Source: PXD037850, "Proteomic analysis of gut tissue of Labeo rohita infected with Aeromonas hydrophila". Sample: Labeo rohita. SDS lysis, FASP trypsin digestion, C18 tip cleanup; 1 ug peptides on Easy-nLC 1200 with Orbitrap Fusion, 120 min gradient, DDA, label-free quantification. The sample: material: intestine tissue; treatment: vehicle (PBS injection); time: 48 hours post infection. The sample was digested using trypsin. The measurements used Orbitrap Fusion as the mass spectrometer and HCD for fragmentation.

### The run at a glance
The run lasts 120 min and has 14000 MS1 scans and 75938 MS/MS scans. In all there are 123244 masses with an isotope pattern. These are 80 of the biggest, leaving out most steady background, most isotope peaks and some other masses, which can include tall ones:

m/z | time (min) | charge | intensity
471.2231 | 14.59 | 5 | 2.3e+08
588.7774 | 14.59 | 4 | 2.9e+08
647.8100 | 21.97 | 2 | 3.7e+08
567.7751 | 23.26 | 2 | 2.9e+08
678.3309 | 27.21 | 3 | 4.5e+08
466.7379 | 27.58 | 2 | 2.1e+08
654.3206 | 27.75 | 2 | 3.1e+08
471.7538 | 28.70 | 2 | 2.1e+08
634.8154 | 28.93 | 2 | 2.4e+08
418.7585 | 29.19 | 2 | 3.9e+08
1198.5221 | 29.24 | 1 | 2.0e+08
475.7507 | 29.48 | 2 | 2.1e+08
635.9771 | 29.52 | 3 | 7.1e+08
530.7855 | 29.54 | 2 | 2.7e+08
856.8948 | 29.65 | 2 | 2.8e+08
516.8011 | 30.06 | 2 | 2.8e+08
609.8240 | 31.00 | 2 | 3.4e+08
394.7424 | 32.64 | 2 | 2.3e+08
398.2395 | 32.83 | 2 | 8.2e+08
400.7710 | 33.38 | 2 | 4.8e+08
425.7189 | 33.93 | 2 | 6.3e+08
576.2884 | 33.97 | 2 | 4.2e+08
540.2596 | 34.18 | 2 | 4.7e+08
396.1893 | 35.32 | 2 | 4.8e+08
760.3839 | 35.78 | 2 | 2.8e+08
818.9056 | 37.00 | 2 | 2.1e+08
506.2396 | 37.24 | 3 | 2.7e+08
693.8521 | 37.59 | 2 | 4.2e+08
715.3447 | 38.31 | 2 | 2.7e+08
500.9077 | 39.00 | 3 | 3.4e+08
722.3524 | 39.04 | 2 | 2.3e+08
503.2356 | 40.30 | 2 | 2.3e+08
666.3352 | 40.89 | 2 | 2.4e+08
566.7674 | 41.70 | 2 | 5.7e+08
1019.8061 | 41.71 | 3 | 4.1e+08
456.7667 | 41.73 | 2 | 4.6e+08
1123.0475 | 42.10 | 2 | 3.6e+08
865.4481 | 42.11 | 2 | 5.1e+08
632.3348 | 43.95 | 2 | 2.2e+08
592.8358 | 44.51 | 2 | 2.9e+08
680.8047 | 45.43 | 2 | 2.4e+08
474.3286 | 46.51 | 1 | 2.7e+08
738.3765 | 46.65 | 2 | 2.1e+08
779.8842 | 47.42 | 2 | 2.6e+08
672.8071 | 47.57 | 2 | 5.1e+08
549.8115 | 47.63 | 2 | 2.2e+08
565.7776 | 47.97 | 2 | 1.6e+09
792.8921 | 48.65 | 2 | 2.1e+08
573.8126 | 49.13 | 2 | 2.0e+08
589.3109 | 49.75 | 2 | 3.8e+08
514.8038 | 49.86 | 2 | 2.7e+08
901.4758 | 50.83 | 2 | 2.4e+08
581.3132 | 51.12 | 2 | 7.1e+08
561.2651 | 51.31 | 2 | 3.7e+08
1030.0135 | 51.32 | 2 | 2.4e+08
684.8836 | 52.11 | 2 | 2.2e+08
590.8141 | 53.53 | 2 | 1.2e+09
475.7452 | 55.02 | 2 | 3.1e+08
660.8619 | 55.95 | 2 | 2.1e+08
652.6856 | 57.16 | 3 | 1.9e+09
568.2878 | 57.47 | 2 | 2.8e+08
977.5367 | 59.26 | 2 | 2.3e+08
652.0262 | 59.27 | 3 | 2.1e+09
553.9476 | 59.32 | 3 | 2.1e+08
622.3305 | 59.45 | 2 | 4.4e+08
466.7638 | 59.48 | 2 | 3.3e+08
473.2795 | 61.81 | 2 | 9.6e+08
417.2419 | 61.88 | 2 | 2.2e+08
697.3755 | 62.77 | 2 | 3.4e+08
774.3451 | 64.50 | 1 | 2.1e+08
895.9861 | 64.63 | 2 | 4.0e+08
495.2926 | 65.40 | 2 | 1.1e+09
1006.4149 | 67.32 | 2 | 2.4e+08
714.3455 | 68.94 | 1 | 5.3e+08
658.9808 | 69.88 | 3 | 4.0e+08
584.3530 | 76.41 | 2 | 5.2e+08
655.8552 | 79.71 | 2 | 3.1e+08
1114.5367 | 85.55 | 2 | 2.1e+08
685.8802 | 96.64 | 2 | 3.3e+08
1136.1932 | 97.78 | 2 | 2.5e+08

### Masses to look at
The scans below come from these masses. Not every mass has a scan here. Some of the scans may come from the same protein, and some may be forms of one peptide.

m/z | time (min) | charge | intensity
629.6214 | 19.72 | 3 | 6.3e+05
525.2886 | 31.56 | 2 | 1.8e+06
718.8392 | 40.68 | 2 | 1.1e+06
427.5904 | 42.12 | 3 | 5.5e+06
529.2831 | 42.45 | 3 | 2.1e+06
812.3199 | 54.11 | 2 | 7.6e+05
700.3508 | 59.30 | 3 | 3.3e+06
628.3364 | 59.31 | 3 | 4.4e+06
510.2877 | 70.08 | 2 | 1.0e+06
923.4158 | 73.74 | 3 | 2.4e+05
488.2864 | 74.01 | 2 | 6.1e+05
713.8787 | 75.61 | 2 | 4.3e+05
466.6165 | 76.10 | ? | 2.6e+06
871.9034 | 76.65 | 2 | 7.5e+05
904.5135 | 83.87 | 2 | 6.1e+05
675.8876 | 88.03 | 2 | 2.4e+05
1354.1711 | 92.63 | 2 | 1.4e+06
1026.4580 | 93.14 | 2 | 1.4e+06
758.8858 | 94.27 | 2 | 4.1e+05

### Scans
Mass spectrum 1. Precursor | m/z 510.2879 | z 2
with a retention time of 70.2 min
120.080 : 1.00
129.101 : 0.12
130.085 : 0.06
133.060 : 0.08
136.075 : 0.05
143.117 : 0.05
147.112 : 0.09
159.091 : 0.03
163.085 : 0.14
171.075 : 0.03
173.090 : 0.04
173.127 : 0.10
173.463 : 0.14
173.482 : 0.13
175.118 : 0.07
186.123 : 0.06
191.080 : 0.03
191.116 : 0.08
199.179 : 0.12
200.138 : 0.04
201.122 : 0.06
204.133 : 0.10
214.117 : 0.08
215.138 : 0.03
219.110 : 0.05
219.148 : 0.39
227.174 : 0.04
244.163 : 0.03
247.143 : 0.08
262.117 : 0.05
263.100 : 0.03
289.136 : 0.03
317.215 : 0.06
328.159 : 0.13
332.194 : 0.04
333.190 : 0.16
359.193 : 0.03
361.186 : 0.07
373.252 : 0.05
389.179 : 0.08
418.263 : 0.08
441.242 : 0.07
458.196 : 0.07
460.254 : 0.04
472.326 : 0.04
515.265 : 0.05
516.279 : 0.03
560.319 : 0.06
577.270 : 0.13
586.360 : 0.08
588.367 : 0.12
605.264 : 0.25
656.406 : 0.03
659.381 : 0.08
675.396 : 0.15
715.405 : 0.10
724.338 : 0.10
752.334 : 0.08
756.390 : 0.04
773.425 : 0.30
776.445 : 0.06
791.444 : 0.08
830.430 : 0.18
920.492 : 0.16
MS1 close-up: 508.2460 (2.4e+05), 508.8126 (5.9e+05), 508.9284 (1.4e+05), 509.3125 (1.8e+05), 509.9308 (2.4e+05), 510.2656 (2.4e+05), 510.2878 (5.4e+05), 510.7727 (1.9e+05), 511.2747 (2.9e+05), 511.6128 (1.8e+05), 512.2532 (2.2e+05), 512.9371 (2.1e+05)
Marked peaks:
147.112 y1 +K
333.190 y2 +W
560.319 y4 +NI
659.381 y5 +V
773.425 y6 +N
920.492 y7 +F
247.143 b2 +VF
361.186 b3 +N
460.254 b4 +V
129.101 y1-H2O
130.085 y1-NH3
756.390 y6-NH3
219.148 a2
328.159 int. NVN
441.242 int. NVNI
120.080 immonium F
159.091 immonium W
ID: VFNVNIWK
Estimated confidence: 99%
Source protein: Monocarboxylate transporter 10 (ROHU_012425, A0A498LKJ7)

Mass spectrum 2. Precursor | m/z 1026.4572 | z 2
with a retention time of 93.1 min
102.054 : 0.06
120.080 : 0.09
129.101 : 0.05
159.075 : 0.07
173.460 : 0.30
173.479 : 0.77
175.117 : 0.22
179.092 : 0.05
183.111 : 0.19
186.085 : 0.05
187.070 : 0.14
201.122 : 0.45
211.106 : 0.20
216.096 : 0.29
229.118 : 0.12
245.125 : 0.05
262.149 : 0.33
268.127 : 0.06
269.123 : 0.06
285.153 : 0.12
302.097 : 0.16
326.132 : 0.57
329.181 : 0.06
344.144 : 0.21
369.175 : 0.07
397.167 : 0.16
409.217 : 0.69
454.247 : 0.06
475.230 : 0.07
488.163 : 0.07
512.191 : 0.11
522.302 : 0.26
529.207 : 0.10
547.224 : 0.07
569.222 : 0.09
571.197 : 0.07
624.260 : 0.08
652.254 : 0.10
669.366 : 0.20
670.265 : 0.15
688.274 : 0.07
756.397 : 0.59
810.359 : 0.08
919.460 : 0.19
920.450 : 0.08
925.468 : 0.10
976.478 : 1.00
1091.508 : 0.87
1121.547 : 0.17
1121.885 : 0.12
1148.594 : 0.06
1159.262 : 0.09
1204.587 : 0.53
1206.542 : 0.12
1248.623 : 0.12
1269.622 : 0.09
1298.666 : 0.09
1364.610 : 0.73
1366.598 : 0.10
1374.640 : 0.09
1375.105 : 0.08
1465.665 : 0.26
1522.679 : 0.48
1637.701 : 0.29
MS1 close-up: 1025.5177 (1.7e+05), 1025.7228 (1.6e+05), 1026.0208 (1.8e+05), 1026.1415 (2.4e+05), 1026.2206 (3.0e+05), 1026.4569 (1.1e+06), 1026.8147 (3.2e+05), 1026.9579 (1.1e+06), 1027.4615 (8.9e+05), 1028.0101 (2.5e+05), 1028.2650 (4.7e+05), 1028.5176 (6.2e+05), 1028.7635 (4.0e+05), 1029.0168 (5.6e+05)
Marked peaks:
175.117 y1 +R
262.149 y2 +S
409.217 y3 +F
522.302 y4 +I
669.366 y5 +F
756.397 y6 +S
919.460 y7 +Y
976.478 y8 +G
1091.508 y9 +D
1204.587 y10 +L
1364.610 y11 +C(cam)
1465.665 y12 +T
1522.679 y13 +G
1637.701 y14 +D
229.118 b2 +EV
344.144 b3 +D
688.274 b7
245.125 y2-NH3
810.359 y14-H2O(2+)
211.106 b2-H2O
326.132 b3-H2O
397.167 b4-H2O
512.191 b5-H2O
569.222 b6-H2O
670.265 b7-H2O
102.054 a1
201.122 a2
159.075 int. GT
187.070 int. DA
302.097 int. DAD
120.080 immonium F
ID: EVDADGTC(cam)LDGYSFIFSR
Estimated confidence: 99%
Source protein: Plasma retinol-binding protein II (ROHU_029715, A0A498LVA3)

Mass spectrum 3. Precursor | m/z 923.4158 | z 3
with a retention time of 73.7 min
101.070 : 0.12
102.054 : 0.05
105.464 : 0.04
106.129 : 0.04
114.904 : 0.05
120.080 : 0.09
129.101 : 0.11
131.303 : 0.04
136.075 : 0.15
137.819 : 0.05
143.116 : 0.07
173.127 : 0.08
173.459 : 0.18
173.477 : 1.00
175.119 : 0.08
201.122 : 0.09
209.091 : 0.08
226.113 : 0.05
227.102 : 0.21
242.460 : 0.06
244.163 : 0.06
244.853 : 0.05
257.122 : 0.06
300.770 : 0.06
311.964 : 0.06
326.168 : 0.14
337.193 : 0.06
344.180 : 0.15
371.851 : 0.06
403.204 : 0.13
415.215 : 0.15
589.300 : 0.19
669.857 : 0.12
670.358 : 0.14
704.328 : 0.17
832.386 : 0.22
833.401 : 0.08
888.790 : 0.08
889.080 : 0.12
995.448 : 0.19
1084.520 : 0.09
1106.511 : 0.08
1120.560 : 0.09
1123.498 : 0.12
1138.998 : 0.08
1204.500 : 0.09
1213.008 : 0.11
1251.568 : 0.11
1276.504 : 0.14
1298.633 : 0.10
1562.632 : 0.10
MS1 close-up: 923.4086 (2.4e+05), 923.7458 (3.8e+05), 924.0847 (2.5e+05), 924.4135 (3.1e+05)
Marked peaks:
175.119 y1 +R
403.204 y3 +NN
589.300 y5 +SV
704.328 y6 +D
832.386 y7 +Q
995.448 y8 +Y
1123.498 y9 +Q
1251.568 y10 +Q
1213.008 y20(2+)
344.180 b3 +(ac)-TTV
415.215 b4 +A
1276.504 b11
1204.500 y20-NH3(2+)
227.102 b2-H2O
326.168 b3-H2O
101.070 immonium Q
102.054 immonium E
136.075 immonium Y
ID: (ac)-TTVAAEYDHMDIQQQYQDSVNNR
Estimated confidence: 99%
Source protein: Spectrin beta non-erythrocytic 1-like protein (ROHU_032068, A0A498LLL5)

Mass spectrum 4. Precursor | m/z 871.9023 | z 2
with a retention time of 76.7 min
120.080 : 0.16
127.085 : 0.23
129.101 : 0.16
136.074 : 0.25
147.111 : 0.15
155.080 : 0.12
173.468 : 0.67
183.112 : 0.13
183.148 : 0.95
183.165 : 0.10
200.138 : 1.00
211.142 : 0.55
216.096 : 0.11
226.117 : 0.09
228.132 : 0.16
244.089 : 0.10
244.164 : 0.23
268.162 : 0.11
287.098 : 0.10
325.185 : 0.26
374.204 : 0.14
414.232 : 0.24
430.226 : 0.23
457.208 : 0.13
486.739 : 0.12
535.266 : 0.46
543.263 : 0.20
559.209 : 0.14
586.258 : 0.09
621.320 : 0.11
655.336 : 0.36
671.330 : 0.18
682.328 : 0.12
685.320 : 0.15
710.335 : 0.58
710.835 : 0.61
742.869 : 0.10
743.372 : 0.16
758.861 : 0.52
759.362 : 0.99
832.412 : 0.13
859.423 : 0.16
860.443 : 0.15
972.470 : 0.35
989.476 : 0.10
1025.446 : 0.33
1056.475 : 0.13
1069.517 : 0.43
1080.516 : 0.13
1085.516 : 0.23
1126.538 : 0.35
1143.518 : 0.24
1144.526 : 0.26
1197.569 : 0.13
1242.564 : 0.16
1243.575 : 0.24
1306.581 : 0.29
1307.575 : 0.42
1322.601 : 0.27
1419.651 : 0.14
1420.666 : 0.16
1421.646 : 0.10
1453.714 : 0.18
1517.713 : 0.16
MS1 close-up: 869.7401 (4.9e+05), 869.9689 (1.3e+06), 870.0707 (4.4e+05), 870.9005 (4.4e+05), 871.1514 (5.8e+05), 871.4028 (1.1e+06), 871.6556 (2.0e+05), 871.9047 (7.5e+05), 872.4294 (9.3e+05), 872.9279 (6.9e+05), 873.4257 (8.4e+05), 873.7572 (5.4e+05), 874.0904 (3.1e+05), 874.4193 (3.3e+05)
Marked peaks: no assignments
ID: unknown

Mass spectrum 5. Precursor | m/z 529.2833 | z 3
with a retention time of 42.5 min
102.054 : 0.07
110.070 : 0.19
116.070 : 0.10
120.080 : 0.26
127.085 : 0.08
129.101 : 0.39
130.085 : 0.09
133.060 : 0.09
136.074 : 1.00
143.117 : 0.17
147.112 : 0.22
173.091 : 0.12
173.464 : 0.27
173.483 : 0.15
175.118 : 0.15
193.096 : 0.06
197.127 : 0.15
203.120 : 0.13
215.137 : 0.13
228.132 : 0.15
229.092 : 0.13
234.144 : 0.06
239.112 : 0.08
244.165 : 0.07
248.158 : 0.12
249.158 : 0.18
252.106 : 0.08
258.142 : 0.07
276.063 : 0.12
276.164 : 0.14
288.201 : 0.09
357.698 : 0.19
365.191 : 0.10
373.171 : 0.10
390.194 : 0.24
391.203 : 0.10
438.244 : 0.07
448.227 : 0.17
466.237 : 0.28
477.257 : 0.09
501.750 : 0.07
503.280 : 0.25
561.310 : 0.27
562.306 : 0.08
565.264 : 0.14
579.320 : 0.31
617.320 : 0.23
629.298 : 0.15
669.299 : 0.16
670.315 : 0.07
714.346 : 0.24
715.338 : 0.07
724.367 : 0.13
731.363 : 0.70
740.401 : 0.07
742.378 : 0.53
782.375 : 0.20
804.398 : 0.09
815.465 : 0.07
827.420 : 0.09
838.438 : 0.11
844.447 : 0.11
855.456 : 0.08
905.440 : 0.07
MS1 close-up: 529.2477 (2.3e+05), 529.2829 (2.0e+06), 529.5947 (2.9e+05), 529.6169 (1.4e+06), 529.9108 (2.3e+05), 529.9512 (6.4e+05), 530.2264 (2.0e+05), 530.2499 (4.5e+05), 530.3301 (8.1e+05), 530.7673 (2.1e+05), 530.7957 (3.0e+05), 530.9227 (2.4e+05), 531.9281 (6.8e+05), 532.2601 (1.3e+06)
Marked peaks:
147.112 y1 +K
390.194 y3 +NE
503.280 y4 +L
617.320 y5 +N
731.363 y6 +N
844.447 y7 +I
228.132 b2 +LN
365.191 b3 +H
466.237 b4 +T
579.320 b5 +I
742.378 b6 +Y
855.456 b7 +I
129.101 y1-H2O
130.085 y1-NH3
258.142 y2-H2O
373.171 y3-NH3
827.420 y7-NH3
448.227 b4-H2O
561.310 b5-H2O
724.367 b6-H2O
838.438 b7-NH3
438.244 a4
197.127 int. TI-H2O
215.137 int. TI
229.092 int. NN
239.112 int. HT
252.106 int. NH
102.054 immonium E
110.070 immonium H
136.074 immonium Y
ID: LNHTIYINNLNEK
Estimated confidence: 99%
Source protein: a variant or close relative of U2 small nuclear ribonucleoprotein B (H4Q32_004822, A0ABQ8MZA6)

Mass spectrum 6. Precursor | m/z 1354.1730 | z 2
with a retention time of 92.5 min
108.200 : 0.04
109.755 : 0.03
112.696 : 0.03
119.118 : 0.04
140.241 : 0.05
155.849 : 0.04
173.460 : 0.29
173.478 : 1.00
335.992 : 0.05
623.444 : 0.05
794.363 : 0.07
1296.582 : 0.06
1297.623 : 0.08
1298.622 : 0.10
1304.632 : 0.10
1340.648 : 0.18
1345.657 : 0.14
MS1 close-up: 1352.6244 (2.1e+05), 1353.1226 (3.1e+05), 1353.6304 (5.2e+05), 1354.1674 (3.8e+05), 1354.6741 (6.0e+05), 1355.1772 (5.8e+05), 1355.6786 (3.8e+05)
Marked peaks: no assignments
ID: no confident match

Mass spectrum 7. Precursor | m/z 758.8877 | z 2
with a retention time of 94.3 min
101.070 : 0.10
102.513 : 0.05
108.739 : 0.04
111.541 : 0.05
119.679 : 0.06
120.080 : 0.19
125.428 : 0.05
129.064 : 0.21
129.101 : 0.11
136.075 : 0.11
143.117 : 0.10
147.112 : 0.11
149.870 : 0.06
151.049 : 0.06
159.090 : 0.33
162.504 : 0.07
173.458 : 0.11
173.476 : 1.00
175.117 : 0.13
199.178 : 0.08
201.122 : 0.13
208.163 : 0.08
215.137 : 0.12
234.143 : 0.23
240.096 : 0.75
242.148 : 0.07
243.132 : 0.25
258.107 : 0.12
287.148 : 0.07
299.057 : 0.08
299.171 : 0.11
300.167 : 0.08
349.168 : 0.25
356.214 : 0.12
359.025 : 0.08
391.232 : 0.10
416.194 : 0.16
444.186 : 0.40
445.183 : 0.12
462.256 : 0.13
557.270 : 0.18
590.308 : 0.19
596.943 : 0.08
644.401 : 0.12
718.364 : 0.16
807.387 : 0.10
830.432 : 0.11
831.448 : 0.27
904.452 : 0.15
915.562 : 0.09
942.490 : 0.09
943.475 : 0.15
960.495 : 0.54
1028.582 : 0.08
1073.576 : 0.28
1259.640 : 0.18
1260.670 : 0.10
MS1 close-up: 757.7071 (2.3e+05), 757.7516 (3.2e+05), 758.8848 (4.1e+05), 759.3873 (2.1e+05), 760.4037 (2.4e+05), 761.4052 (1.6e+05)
Marked peaks:
147.112 y1 +K
234.143 y2 +S
349.168 y3 +D
462.256 y4 +L
590.308 y5 +Q
718.364 y6 +Q
831.448 y7 +L
960.495 y8 +E
1073.576 y9 +L
1259.640 y10 +W
258.107 b2 +(ac)-SQ
444.186 b3 +W
557.270 b4 +L
129.101 y1-H2O
942.490 y8-H2O
943.475 y8-NH3
240.096 b2-H2O
416.194 a3
215.137 int. LE-CO
242.148 int. LQ
243.132 int. LE
300.167 int. WL
356.214 int. LEL
101.070 immonium Q
159.090 immonium W
ID: (ac)-SQWLELQQLDSK
Estimated confidence: 99%
Source protein: Signal transducer and activator of transcription (H4Q32_000514, A0ABQ8LIU3)

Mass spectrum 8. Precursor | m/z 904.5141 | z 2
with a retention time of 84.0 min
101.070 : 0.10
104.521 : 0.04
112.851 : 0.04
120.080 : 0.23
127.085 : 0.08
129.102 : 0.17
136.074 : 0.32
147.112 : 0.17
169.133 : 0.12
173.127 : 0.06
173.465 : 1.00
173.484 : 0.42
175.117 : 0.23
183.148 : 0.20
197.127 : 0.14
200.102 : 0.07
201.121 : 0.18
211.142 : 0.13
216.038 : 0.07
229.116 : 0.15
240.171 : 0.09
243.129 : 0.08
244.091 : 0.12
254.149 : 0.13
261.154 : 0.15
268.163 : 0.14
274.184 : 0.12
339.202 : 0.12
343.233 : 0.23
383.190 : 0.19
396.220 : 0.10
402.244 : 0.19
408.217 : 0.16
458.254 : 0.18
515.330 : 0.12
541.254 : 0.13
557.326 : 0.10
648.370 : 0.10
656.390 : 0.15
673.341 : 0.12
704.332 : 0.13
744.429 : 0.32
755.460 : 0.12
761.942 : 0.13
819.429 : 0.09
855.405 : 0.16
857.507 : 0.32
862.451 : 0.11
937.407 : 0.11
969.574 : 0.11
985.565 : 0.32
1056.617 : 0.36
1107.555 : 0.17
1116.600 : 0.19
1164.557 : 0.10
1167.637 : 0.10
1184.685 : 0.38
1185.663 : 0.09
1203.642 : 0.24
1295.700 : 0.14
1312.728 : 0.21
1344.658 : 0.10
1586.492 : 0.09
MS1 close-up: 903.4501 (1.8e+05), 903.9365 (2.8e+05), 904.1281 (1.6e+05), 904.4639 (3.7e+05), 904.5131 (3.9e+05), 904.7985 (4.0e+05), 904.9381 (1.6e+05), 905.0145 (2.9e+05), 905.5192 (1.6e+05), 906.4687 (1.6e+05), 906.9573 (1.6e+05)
Marked peaks:
147.112 y1 +K
343.233 y3 +PV
458.254 y4 +D
557.326 y5 +V
656.390 y6 +V
755.460 y7 +V
969.574 y9 +TI
1056.617 y10 +S
1184.685 y11 +Q
1312.728 y12 +Q
761.942 y14(2+) +PI
229.116 b2 +DL
383.190 b4 +GP
129.102 y1-H2O
1167.637 y11-NH3
1295.700 y12-NH3
648.370 y12-NH3(2+)
201.121 a2
268.163 int. LGP
339.202 int. PIQ
396.220 int. GPIQ
101.070 immonium Q
ID: DLGPIQQSTIVVVDPVK
Estimated confidence: 99%
Source protein: Peptidylglycine alpha-amidating monooxygenase (H4Q32_022731, A0ABQ8MBX4)
Likely also present: ASLEGTLKDTEAQYSMQLTQLQVR, 3+, precursor 904.13. Ions: y1 175.117, y2 274.184, y3 402.244, y6 744.429, y7 857.507, y8 985.565, y10 1203.642, b13 1344.658

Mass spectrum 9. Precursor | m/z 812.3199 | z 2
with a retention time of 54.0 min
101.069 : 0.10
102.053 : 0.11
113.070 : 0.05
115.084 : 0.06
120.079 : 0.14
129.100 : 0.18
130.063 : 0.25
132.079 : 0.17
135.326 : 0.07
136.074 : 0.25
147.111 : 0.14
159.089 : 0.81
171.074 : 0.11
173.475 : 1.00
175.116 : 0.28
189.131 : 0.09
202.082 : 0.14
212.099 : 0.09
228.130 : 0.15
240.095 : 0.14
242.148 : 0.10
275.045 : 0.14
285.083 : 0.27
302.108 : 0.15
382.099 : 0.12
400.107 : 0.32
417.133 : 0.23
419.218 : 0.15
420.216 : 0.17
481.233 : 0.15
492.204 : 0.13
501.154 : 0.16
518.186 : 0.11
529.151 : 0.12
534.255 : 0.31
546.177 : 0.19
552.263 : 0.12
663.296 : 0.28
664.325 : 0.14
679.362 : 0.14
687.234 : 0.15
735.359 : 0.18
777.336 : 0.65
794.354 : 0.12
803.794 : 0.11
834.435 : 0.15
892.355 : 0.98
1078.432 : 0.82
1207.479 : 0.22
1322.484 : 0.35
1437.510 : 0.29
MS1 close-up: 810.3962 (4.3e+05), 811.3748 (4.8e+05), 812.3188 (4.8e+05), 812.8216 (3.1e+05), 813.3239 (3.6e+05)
Marked peaks:
175.116 y1 +R
420.216 y4 +SSA
534.255 y5 +N
663.296 y6 +E
777.336 y7 +N
892.355 y8 +D
1078.432 y9 +W
1207.479 y10 +E
302.108 b2 +WD
417.133 b3 +D
546.177 b4 +E
803.794 parent-NH3(2+)
102.053 immonium E
159.089 immonium W
ID: WDDEWDNENSSAR
Estimated confidence: 99%
Source protein: Spectrin beta non-erythrocytic 1-like protein (ROHU_032068, A0A498LLL5)

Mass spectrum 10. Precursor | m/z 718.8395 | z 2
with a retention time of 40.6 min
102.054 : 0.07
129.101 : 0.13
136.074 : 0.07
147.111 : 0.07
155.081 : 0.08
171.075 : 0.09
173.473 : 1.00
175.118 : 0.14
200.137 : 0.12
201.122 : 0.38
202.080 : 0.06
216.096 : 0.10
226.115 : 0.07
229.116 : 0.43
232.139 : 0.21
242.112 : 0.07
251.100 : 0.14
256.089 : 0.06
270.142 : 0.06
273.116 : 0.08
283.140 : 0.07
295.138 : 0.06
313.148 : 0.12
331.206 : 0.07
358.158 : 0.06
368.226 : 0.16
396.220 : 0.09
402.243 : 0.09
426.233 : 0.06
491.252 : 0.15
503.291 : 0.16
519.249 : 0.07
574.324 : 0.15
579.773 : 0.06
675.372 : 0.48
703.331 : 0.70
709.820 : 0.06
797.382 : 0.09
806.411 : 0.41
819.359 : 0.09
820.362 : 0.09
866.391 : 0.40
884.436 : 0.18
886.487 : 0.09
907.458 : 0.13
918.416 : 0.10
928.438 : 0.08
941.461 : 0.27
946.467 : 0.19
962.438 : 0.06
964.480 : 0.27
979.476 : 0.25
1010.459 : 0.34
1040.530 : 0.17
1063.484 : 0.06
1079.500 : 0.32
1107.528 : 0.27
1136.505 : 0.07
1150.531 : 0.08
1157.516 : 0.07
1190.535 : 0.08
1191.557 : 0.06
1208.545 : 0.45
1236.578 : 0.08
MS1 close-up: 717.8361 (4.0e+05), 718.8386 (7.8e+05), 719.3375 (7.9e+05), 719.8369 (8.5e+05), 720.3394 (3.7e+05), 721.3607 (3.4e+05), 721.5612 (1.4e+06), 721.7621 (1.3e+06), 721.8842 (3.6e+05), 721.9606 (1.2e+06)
Marked peaks:
175.118 y1 +R
232.139 y2 +G
331.206 y3 +V
402.243 y4 +A
503.291 y5 +T
574.324 y6 +A
675.372 y7 +T
806.411 y8 +M
907.458 y9 +T
964.480 y10 +G
1079.500 y11 +D
1208.545 y12 +E
229.116 b2 +VE
358.158 b3 +E
946.467 y10-H2O
1190.535 y12-H2O
201.122 a2
709.820 parent-H2O(2+)
102.054 immonium E
ID: VEEDGTMTATAVGR
Estimated confidence: 99%
Source protein: Plasma retinol-binding protein II (ROHU_029715, A0A498LVA3)
Likely also present: NSEGALYPDGTTGR, 2+, precursor 719.33. Ions: b2 202.080, y5 491.252, y7 703.331, y8 866.391, y9 979.476, y11 1107.528, y12 1236.578

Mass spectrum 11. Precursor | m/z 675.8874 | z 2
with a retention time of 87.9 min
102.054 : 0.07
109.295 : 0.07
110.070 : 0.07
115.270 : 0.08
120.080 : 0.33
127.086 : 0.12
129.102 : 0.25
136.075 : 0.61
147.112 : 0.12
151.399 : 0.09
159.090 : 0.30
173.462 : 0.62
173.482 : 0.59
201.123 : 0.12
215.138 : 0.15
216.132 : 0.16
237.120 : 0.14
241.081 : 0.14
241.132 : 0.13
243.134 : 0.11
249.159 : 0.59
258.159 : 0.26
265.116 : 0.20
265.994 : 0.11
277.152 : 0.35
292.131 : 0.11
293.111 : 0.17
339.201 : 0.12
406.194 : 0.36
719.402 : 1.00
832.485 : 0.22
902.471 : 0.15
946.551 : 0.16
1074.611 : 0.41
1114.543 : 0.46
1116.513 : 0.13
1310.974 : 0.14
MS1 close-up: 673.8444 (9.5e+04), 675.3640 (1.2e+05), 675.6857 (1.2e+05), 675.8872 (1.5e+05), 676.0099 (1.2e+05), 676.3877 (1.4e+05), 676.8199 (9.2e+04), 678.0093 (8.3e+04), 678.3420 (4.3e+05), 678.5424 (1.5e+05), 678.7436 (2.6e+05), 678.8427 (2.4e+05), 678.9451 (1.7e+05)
Marked peaks:
147.112 y1 +K
719.402 y6
832.485 y7 +L
1074.611 y9 +EL
277.152 b2 +IY
406.194 b3 +E
129.102 y1-H2O
249.159 a2
201.123 int. IS
215.138 int. EL-CO
243.134 int. EL
265.116 int. YE-CO
293.111 int. YE
339.201 int. LPQ
102.054 immonium E
120.080 immonium F
136.075 immonium Y
ID: IYELLPQISFK
Estimated confidence: 99%
Source protein: Forkhead box P1-B-like isoform X1 (ROHU_013771, A0A498L938)

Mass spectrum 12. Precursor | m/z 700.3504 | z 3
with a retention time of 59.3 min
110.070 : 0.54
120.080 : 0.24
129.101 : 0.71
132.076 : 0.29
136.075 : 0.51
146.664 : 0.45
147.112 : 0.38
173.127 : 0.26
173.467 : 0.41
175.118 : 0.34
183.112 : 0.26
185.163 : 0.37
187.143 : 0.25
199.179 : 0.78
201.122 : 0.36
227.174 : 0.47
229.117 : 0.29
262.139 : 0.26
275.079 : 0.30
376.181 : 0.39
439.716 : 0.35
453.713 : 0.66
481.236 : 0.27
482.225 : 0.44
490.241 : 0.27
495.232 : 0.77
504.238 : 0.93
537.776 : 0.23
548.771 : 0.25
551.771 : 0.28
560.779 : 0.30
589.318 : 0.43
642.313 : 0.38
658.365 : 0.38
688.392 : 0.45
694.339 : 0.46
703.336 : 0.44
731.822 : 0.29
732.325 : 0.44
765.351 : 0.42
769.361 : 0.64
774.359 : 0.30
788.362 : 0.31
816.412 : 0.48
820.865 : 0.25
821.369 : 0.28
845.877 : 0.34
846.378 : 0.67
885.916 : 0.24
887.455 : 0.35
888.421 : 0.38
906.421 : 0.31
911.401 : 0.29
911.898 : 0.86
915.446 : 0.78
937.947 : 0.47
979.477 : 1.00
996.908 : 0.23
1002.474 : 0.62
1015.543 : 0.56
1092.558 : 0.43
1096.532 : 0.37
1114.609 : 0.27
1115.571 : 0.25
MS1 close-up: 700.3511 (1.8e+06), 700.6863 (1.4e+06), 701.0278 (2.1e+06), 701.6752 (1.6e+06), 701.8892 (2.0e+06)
Marked peaks:
147.112 y1 +K
262.139 y2 +D
376.181 y3 +N
703.336 y6 +NNV
816.412 y7 +I
979.477 y8 +Y
490.241 y8(2+)
1092.558 y9 +I
769.361 b6
906.421 b7 +H
453.713 b7(2+)
504.238 b8(2+) +T
560.779 b9(2+) +I
642.313 b10(2+) +Y
129.101 y1-H2O
481.236 y8-H2O(2+)
537.776 y9-H2O(2+)
495.232 b8-H2O(2+)
551.771 b9-H2O(2+)
694.339 parent-H2O(3+)
110.070 immonium H
136.075 immonium Y
ID: (ac)-MDIRPNHTIYINNVNDK
Estimated confidence: 99%
Source protein: U2 small nuclear ribonucleoprotein B (H4Q32_004822, A0ABQ8MZA6)

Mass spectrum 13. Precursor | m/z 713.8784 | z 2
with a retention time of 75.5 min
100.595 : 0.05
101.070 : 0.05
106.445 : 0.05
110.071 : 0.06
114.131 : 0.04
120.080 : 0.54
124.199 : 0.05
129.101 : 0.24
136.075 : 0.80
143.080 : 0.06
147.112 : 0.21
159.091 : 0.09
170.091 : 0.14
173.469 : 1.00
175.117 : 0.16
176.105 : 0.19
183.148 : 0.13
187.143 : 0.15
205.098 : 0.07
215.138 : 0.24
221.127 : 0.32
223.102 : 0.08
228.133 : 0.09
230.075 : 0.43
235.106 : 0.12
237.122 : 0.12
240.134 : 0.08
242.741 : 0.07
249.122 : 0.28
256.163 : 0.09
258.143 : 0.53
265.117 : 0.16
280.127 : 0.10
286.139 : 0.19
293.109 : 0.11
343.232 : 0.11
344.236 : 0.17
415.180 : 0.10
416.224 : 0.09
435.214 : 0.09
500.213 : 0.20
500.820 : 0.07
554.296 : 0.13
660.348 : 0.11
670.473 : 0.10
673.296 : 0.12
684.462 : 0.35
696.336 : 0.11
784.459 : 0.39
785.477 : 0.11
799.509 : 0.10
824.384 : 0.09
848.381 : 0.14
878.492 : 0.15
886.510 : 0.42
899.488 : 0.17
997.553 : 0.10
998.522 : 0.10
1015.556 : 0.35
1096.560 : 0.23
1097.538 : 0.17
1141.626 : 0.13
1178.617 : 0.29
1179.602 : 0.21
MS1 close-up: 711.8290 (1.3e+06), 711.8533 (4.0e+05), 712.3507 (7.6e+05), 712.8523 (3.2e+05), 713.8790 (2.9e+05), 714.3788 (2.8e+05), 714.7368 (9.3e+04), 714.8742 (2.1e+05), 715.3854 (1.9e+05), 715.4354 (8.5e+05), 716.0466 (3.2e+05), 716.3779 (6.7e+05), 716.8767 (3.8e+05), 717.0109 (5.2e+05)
Marked peaks:
147.112 y1 +K
684.462 y6
886.510 y8 +SD
1015.556 y9 +E
1178.617 y10 +Y
249.122 b2 +FT
129.101 y1-H2O
997.553 y9-H2O
998.522 y9-NH3
221.127 a2
120.080 immonium F
136.075 immonium Y
ID: FTYESDPITLIK
Estimated confidence: 80%
Source protein: Signal transducer and activator of transcription (H4Q32_000514, A0ABQ8LIU3), if the peptide is right

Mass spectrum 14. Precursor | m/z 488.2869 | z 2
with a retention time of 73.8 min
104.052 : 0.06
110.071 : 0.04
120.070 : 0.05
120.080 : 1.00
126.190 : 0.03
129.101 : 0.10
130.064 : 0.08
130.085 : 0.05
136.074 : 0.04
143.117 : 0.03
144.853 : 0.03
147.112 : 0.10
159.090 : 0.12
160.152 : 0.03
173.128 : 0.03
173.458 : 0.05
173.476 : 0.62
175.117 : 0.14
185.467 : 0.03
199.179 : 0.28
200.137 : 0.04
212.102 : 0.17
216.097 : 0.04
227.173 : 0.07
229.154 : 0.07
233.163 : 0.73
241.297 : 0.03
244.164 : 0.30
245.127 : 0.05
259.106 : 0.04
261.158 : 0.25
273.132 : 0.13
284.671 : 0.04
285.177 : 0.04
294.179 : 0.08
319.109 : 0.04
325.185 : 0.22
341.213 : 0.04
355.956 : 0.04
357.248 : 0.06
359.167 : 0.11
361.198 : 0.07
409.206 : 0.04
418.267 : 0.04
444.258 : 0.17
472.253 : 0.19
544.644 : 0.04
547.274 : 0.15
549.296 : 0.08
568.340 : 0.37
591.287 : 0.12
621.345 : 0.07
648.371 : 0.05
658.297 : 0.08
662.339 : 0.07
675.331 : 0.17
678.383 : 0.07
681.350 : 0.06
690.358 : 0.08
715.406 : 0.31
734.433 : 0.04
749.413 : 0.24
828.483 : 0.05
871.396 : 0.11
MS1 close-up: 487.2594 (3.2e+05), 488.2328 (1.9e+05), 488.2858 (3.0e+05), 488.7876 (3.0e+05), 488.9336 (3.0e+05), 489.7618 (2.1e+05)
Marked peaks:
147.112 y1 +K
244.164 y2 +P
357.248 y3 +I
568.340 y5 +PN
284.671 y5(2+)
715.406 y6 +F
828.483 y7 +L
261.158 b2 +FL
129.101 y1-H2O
130.085 y1-NH3
233.163 a2
325.185 int. PNI
359.167 int. FPN
472.253 int. LFPN
120.080 immonium F
ID: FLFPNIPK
Estimated confidence: 85%
Source protein: Signal transducer and activator of transcription (H4Q32_000514, A0ABQ8LIU3)

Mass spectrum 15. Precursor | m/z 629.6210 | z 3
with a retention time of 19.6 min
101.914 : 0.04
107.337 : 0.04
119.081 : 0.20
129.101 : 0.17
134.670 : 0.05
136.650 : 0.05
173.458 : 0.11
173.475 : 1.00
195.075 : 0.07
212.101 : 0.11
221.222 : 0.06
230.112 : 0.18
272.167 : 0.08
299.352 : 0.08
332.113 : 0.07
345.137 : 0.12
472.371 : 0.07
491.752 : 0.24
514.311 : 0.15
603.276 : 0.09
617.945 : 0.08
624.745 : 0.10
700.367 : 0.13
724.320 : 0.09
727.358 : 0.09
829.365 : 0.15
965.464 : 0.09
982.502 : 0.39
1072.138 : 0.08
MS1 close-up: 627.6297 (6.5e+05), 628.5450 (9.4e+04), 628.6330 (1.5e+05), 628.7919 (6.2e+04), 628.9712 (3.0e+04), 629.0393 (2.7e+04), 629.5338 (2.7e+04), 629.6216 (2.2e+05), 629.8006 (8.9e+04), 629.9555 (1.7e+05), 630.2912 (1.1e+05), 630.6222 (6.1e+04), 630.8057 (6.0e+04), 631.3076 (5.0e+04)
Marked peaks:
514.311 y4
700.367 y6 +AD
982.502 y9 +PNA
491.752 y9(2+)
829.365 y15(2+)
230.112 b2 +TQ
345.137 b3 +D
129.101 y1-H2O
965.464 y9-NH3
212.101 b2-H2O
ID: TQDESSQEPNAADNRPK
Estimated confidence: 90%
Source protein: O-acetyl-ADP-ribose deacetylase MACROD2-like protein (ROHU_030639, A0A498LQ89)

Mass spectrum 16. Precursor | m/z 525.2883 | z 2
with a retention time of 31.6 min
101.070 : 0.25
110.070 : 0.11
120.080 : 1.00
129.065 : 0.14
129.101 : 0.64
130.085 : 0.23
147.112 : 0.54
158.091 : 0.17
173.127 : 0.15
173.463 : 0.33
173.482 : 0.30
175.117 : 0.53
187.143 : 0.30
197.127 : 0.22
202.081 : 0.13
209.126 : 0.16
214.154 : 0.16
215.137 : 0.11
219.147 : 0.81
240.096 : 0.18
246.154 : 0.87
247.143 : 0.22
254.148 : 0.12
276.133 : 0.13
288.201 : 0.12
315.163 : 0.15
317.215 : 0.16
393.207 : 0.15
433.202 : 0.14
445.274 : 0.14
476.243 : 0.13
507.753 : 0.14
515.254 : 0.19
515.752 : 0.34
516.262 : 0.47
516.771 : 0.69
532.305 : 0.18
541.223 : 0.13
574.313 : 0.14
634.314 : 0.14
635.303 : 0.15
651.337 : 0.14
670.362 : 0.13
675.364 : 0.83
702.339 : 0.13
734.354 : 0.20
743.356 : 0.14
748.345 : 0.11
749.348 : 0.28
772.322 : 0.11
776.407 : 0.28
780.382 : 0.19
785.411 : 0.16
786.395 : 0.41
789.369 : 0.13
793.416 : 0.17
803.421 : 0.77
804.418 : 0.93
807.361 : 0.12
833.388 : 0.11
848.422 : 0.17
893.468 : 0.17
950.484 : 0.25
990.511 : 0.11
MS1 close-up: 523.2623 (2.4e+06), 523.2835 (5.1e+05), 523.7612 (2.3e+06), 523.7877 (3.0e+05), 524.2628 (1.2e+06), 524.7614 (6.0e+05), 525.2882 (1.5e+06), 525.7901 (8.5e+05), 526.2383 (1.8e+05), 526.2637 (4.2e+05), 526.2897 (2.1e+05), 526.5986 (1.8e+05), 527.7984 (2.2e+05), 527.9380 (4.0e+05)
Marked peaks:
147.112 y1 +K
317.215 y3 +AV
445.274 y4 +Q
574.313 y5 +E
675.364 y6 +T
803.421 y7 +Q
950.484 y8 +F
247.143 b2 +VF
476.243 b4 +QT
129.101 y1-H2O
130.085 y1-NH3
785.411 y7-H2O
786.395 y7-NH3
393.207 y7-H2O(2+)
219.147 a2
516.771 parent-NH3(2+)
101.070 immonium Q
120.080 immonium F
ID: VFQTEQAVK
Estimated confidence: 90%
Source protein: Mth938 domain-containing protein (ROHU_014293, A0A498NTK6)

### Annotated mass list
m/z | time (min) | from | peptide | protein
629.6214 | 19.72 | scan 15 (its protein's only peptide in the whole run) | TQDESSQEPNAADNRPK | O-acetyl-ADP-ribose deacetylase MACROD2-like protein (A0A498LQ89) (rests on one peptide)
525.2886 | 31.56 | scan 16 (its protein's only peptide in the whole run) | VFQTEQAVK | Mth938 domain-containing protein (A0A498NTK6) (rests on one peptide)
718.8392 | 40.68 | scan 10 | VEEDGTMTATAVGR | Plasma retinol-binding protein II (A0A498LVA3)
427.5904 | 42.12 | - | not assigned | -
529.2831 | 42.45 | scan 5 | LNHTIYINNLNEK | a variant or close relative of U2 small nuclear ribonucleoprotein B (A0ABQ8MZA6)
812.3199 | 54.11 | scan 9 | WDDEWDNENSSAR | Spectrin beta non-erythrocytic 1-like protein (A0A498LLL5)
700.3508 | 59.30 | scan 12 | (ac)-MDIRPNHTIYINNVNDK | U2 small nuclear ribonucleoprotein B (A0ABQ8MZA6)
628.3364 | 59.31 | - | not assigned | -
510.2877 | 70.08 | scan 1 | VFNVNIWK | Monocarboxylate transporter 10 (A0A498LKJ7)
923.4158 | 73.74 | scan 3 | (ac)-TTVAAEYDHMDIQQQYQDSVNNR | Spectrin beta non-erythrocytic 1-like protein (A0A498LLL5)
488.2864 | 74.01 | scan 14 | FLFPNIPK | Signal transducer and activator of transcription (A0ABQ8LIU3)
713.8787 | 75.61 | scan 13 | FTYESDPITLIK (uncertain) | Signal transducer and activator of transcription (A0ABQ8LIU3), if the peptide is right
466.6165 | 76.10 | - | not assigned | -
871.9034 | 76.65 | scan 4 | not assigned | -
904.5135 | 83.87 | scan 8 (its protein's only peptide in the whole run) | DLGPIQQSTIVVVDPVK | Peptidylglycine alpha-amidating monooxygenase (A0ABQ8MBX4) (rests on one peptide)
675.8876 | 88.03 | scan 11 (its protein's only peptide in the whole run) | IYELLPQISFK | Forkhead box P1-B-like isoform X1 (A0A498L938) (rests on one peptide)
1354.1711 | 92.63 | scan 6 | not assigned | -
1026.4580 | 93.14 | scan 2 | EVDADGTC(cam)LDGYSFIFSR | Plasma retinol-binding protein II (A0A498LVA3)
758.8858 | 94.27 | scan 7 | (ac)-SQWLELQQLDSK | Signal transducer and activator of transcription (A0ABQ8LIU3)

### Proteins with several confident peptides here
- Scans 2 and 10: 2 peptides of Plasma retinol-binding protein II (ROHU_029715, A0A498LVA3). These scans cover residues 62-75 and 137-154 of its 192 residues.
- Scans 3 and 9: 2 peptides of Spectrin beta non-erythrocytic 1-like protein (ROHU_032068, A0A498LLL5). These scans cover residues 2-37 of its 68 residues.
- Scans 5 and 12: 2 peptides of U2 small nuclear ribonucleoprotein B (H4Q32_004822, A0ABQ8MZA6) or of its close relatives.
- Scans 7 and 14: 2 peptides of Signal transducer and activator of transcription (H4Q32_000514, A0ABQ8LIU3). These scans cover residues 2-13 and 663-670 of its 739 residues. Scan 13 may belong here too.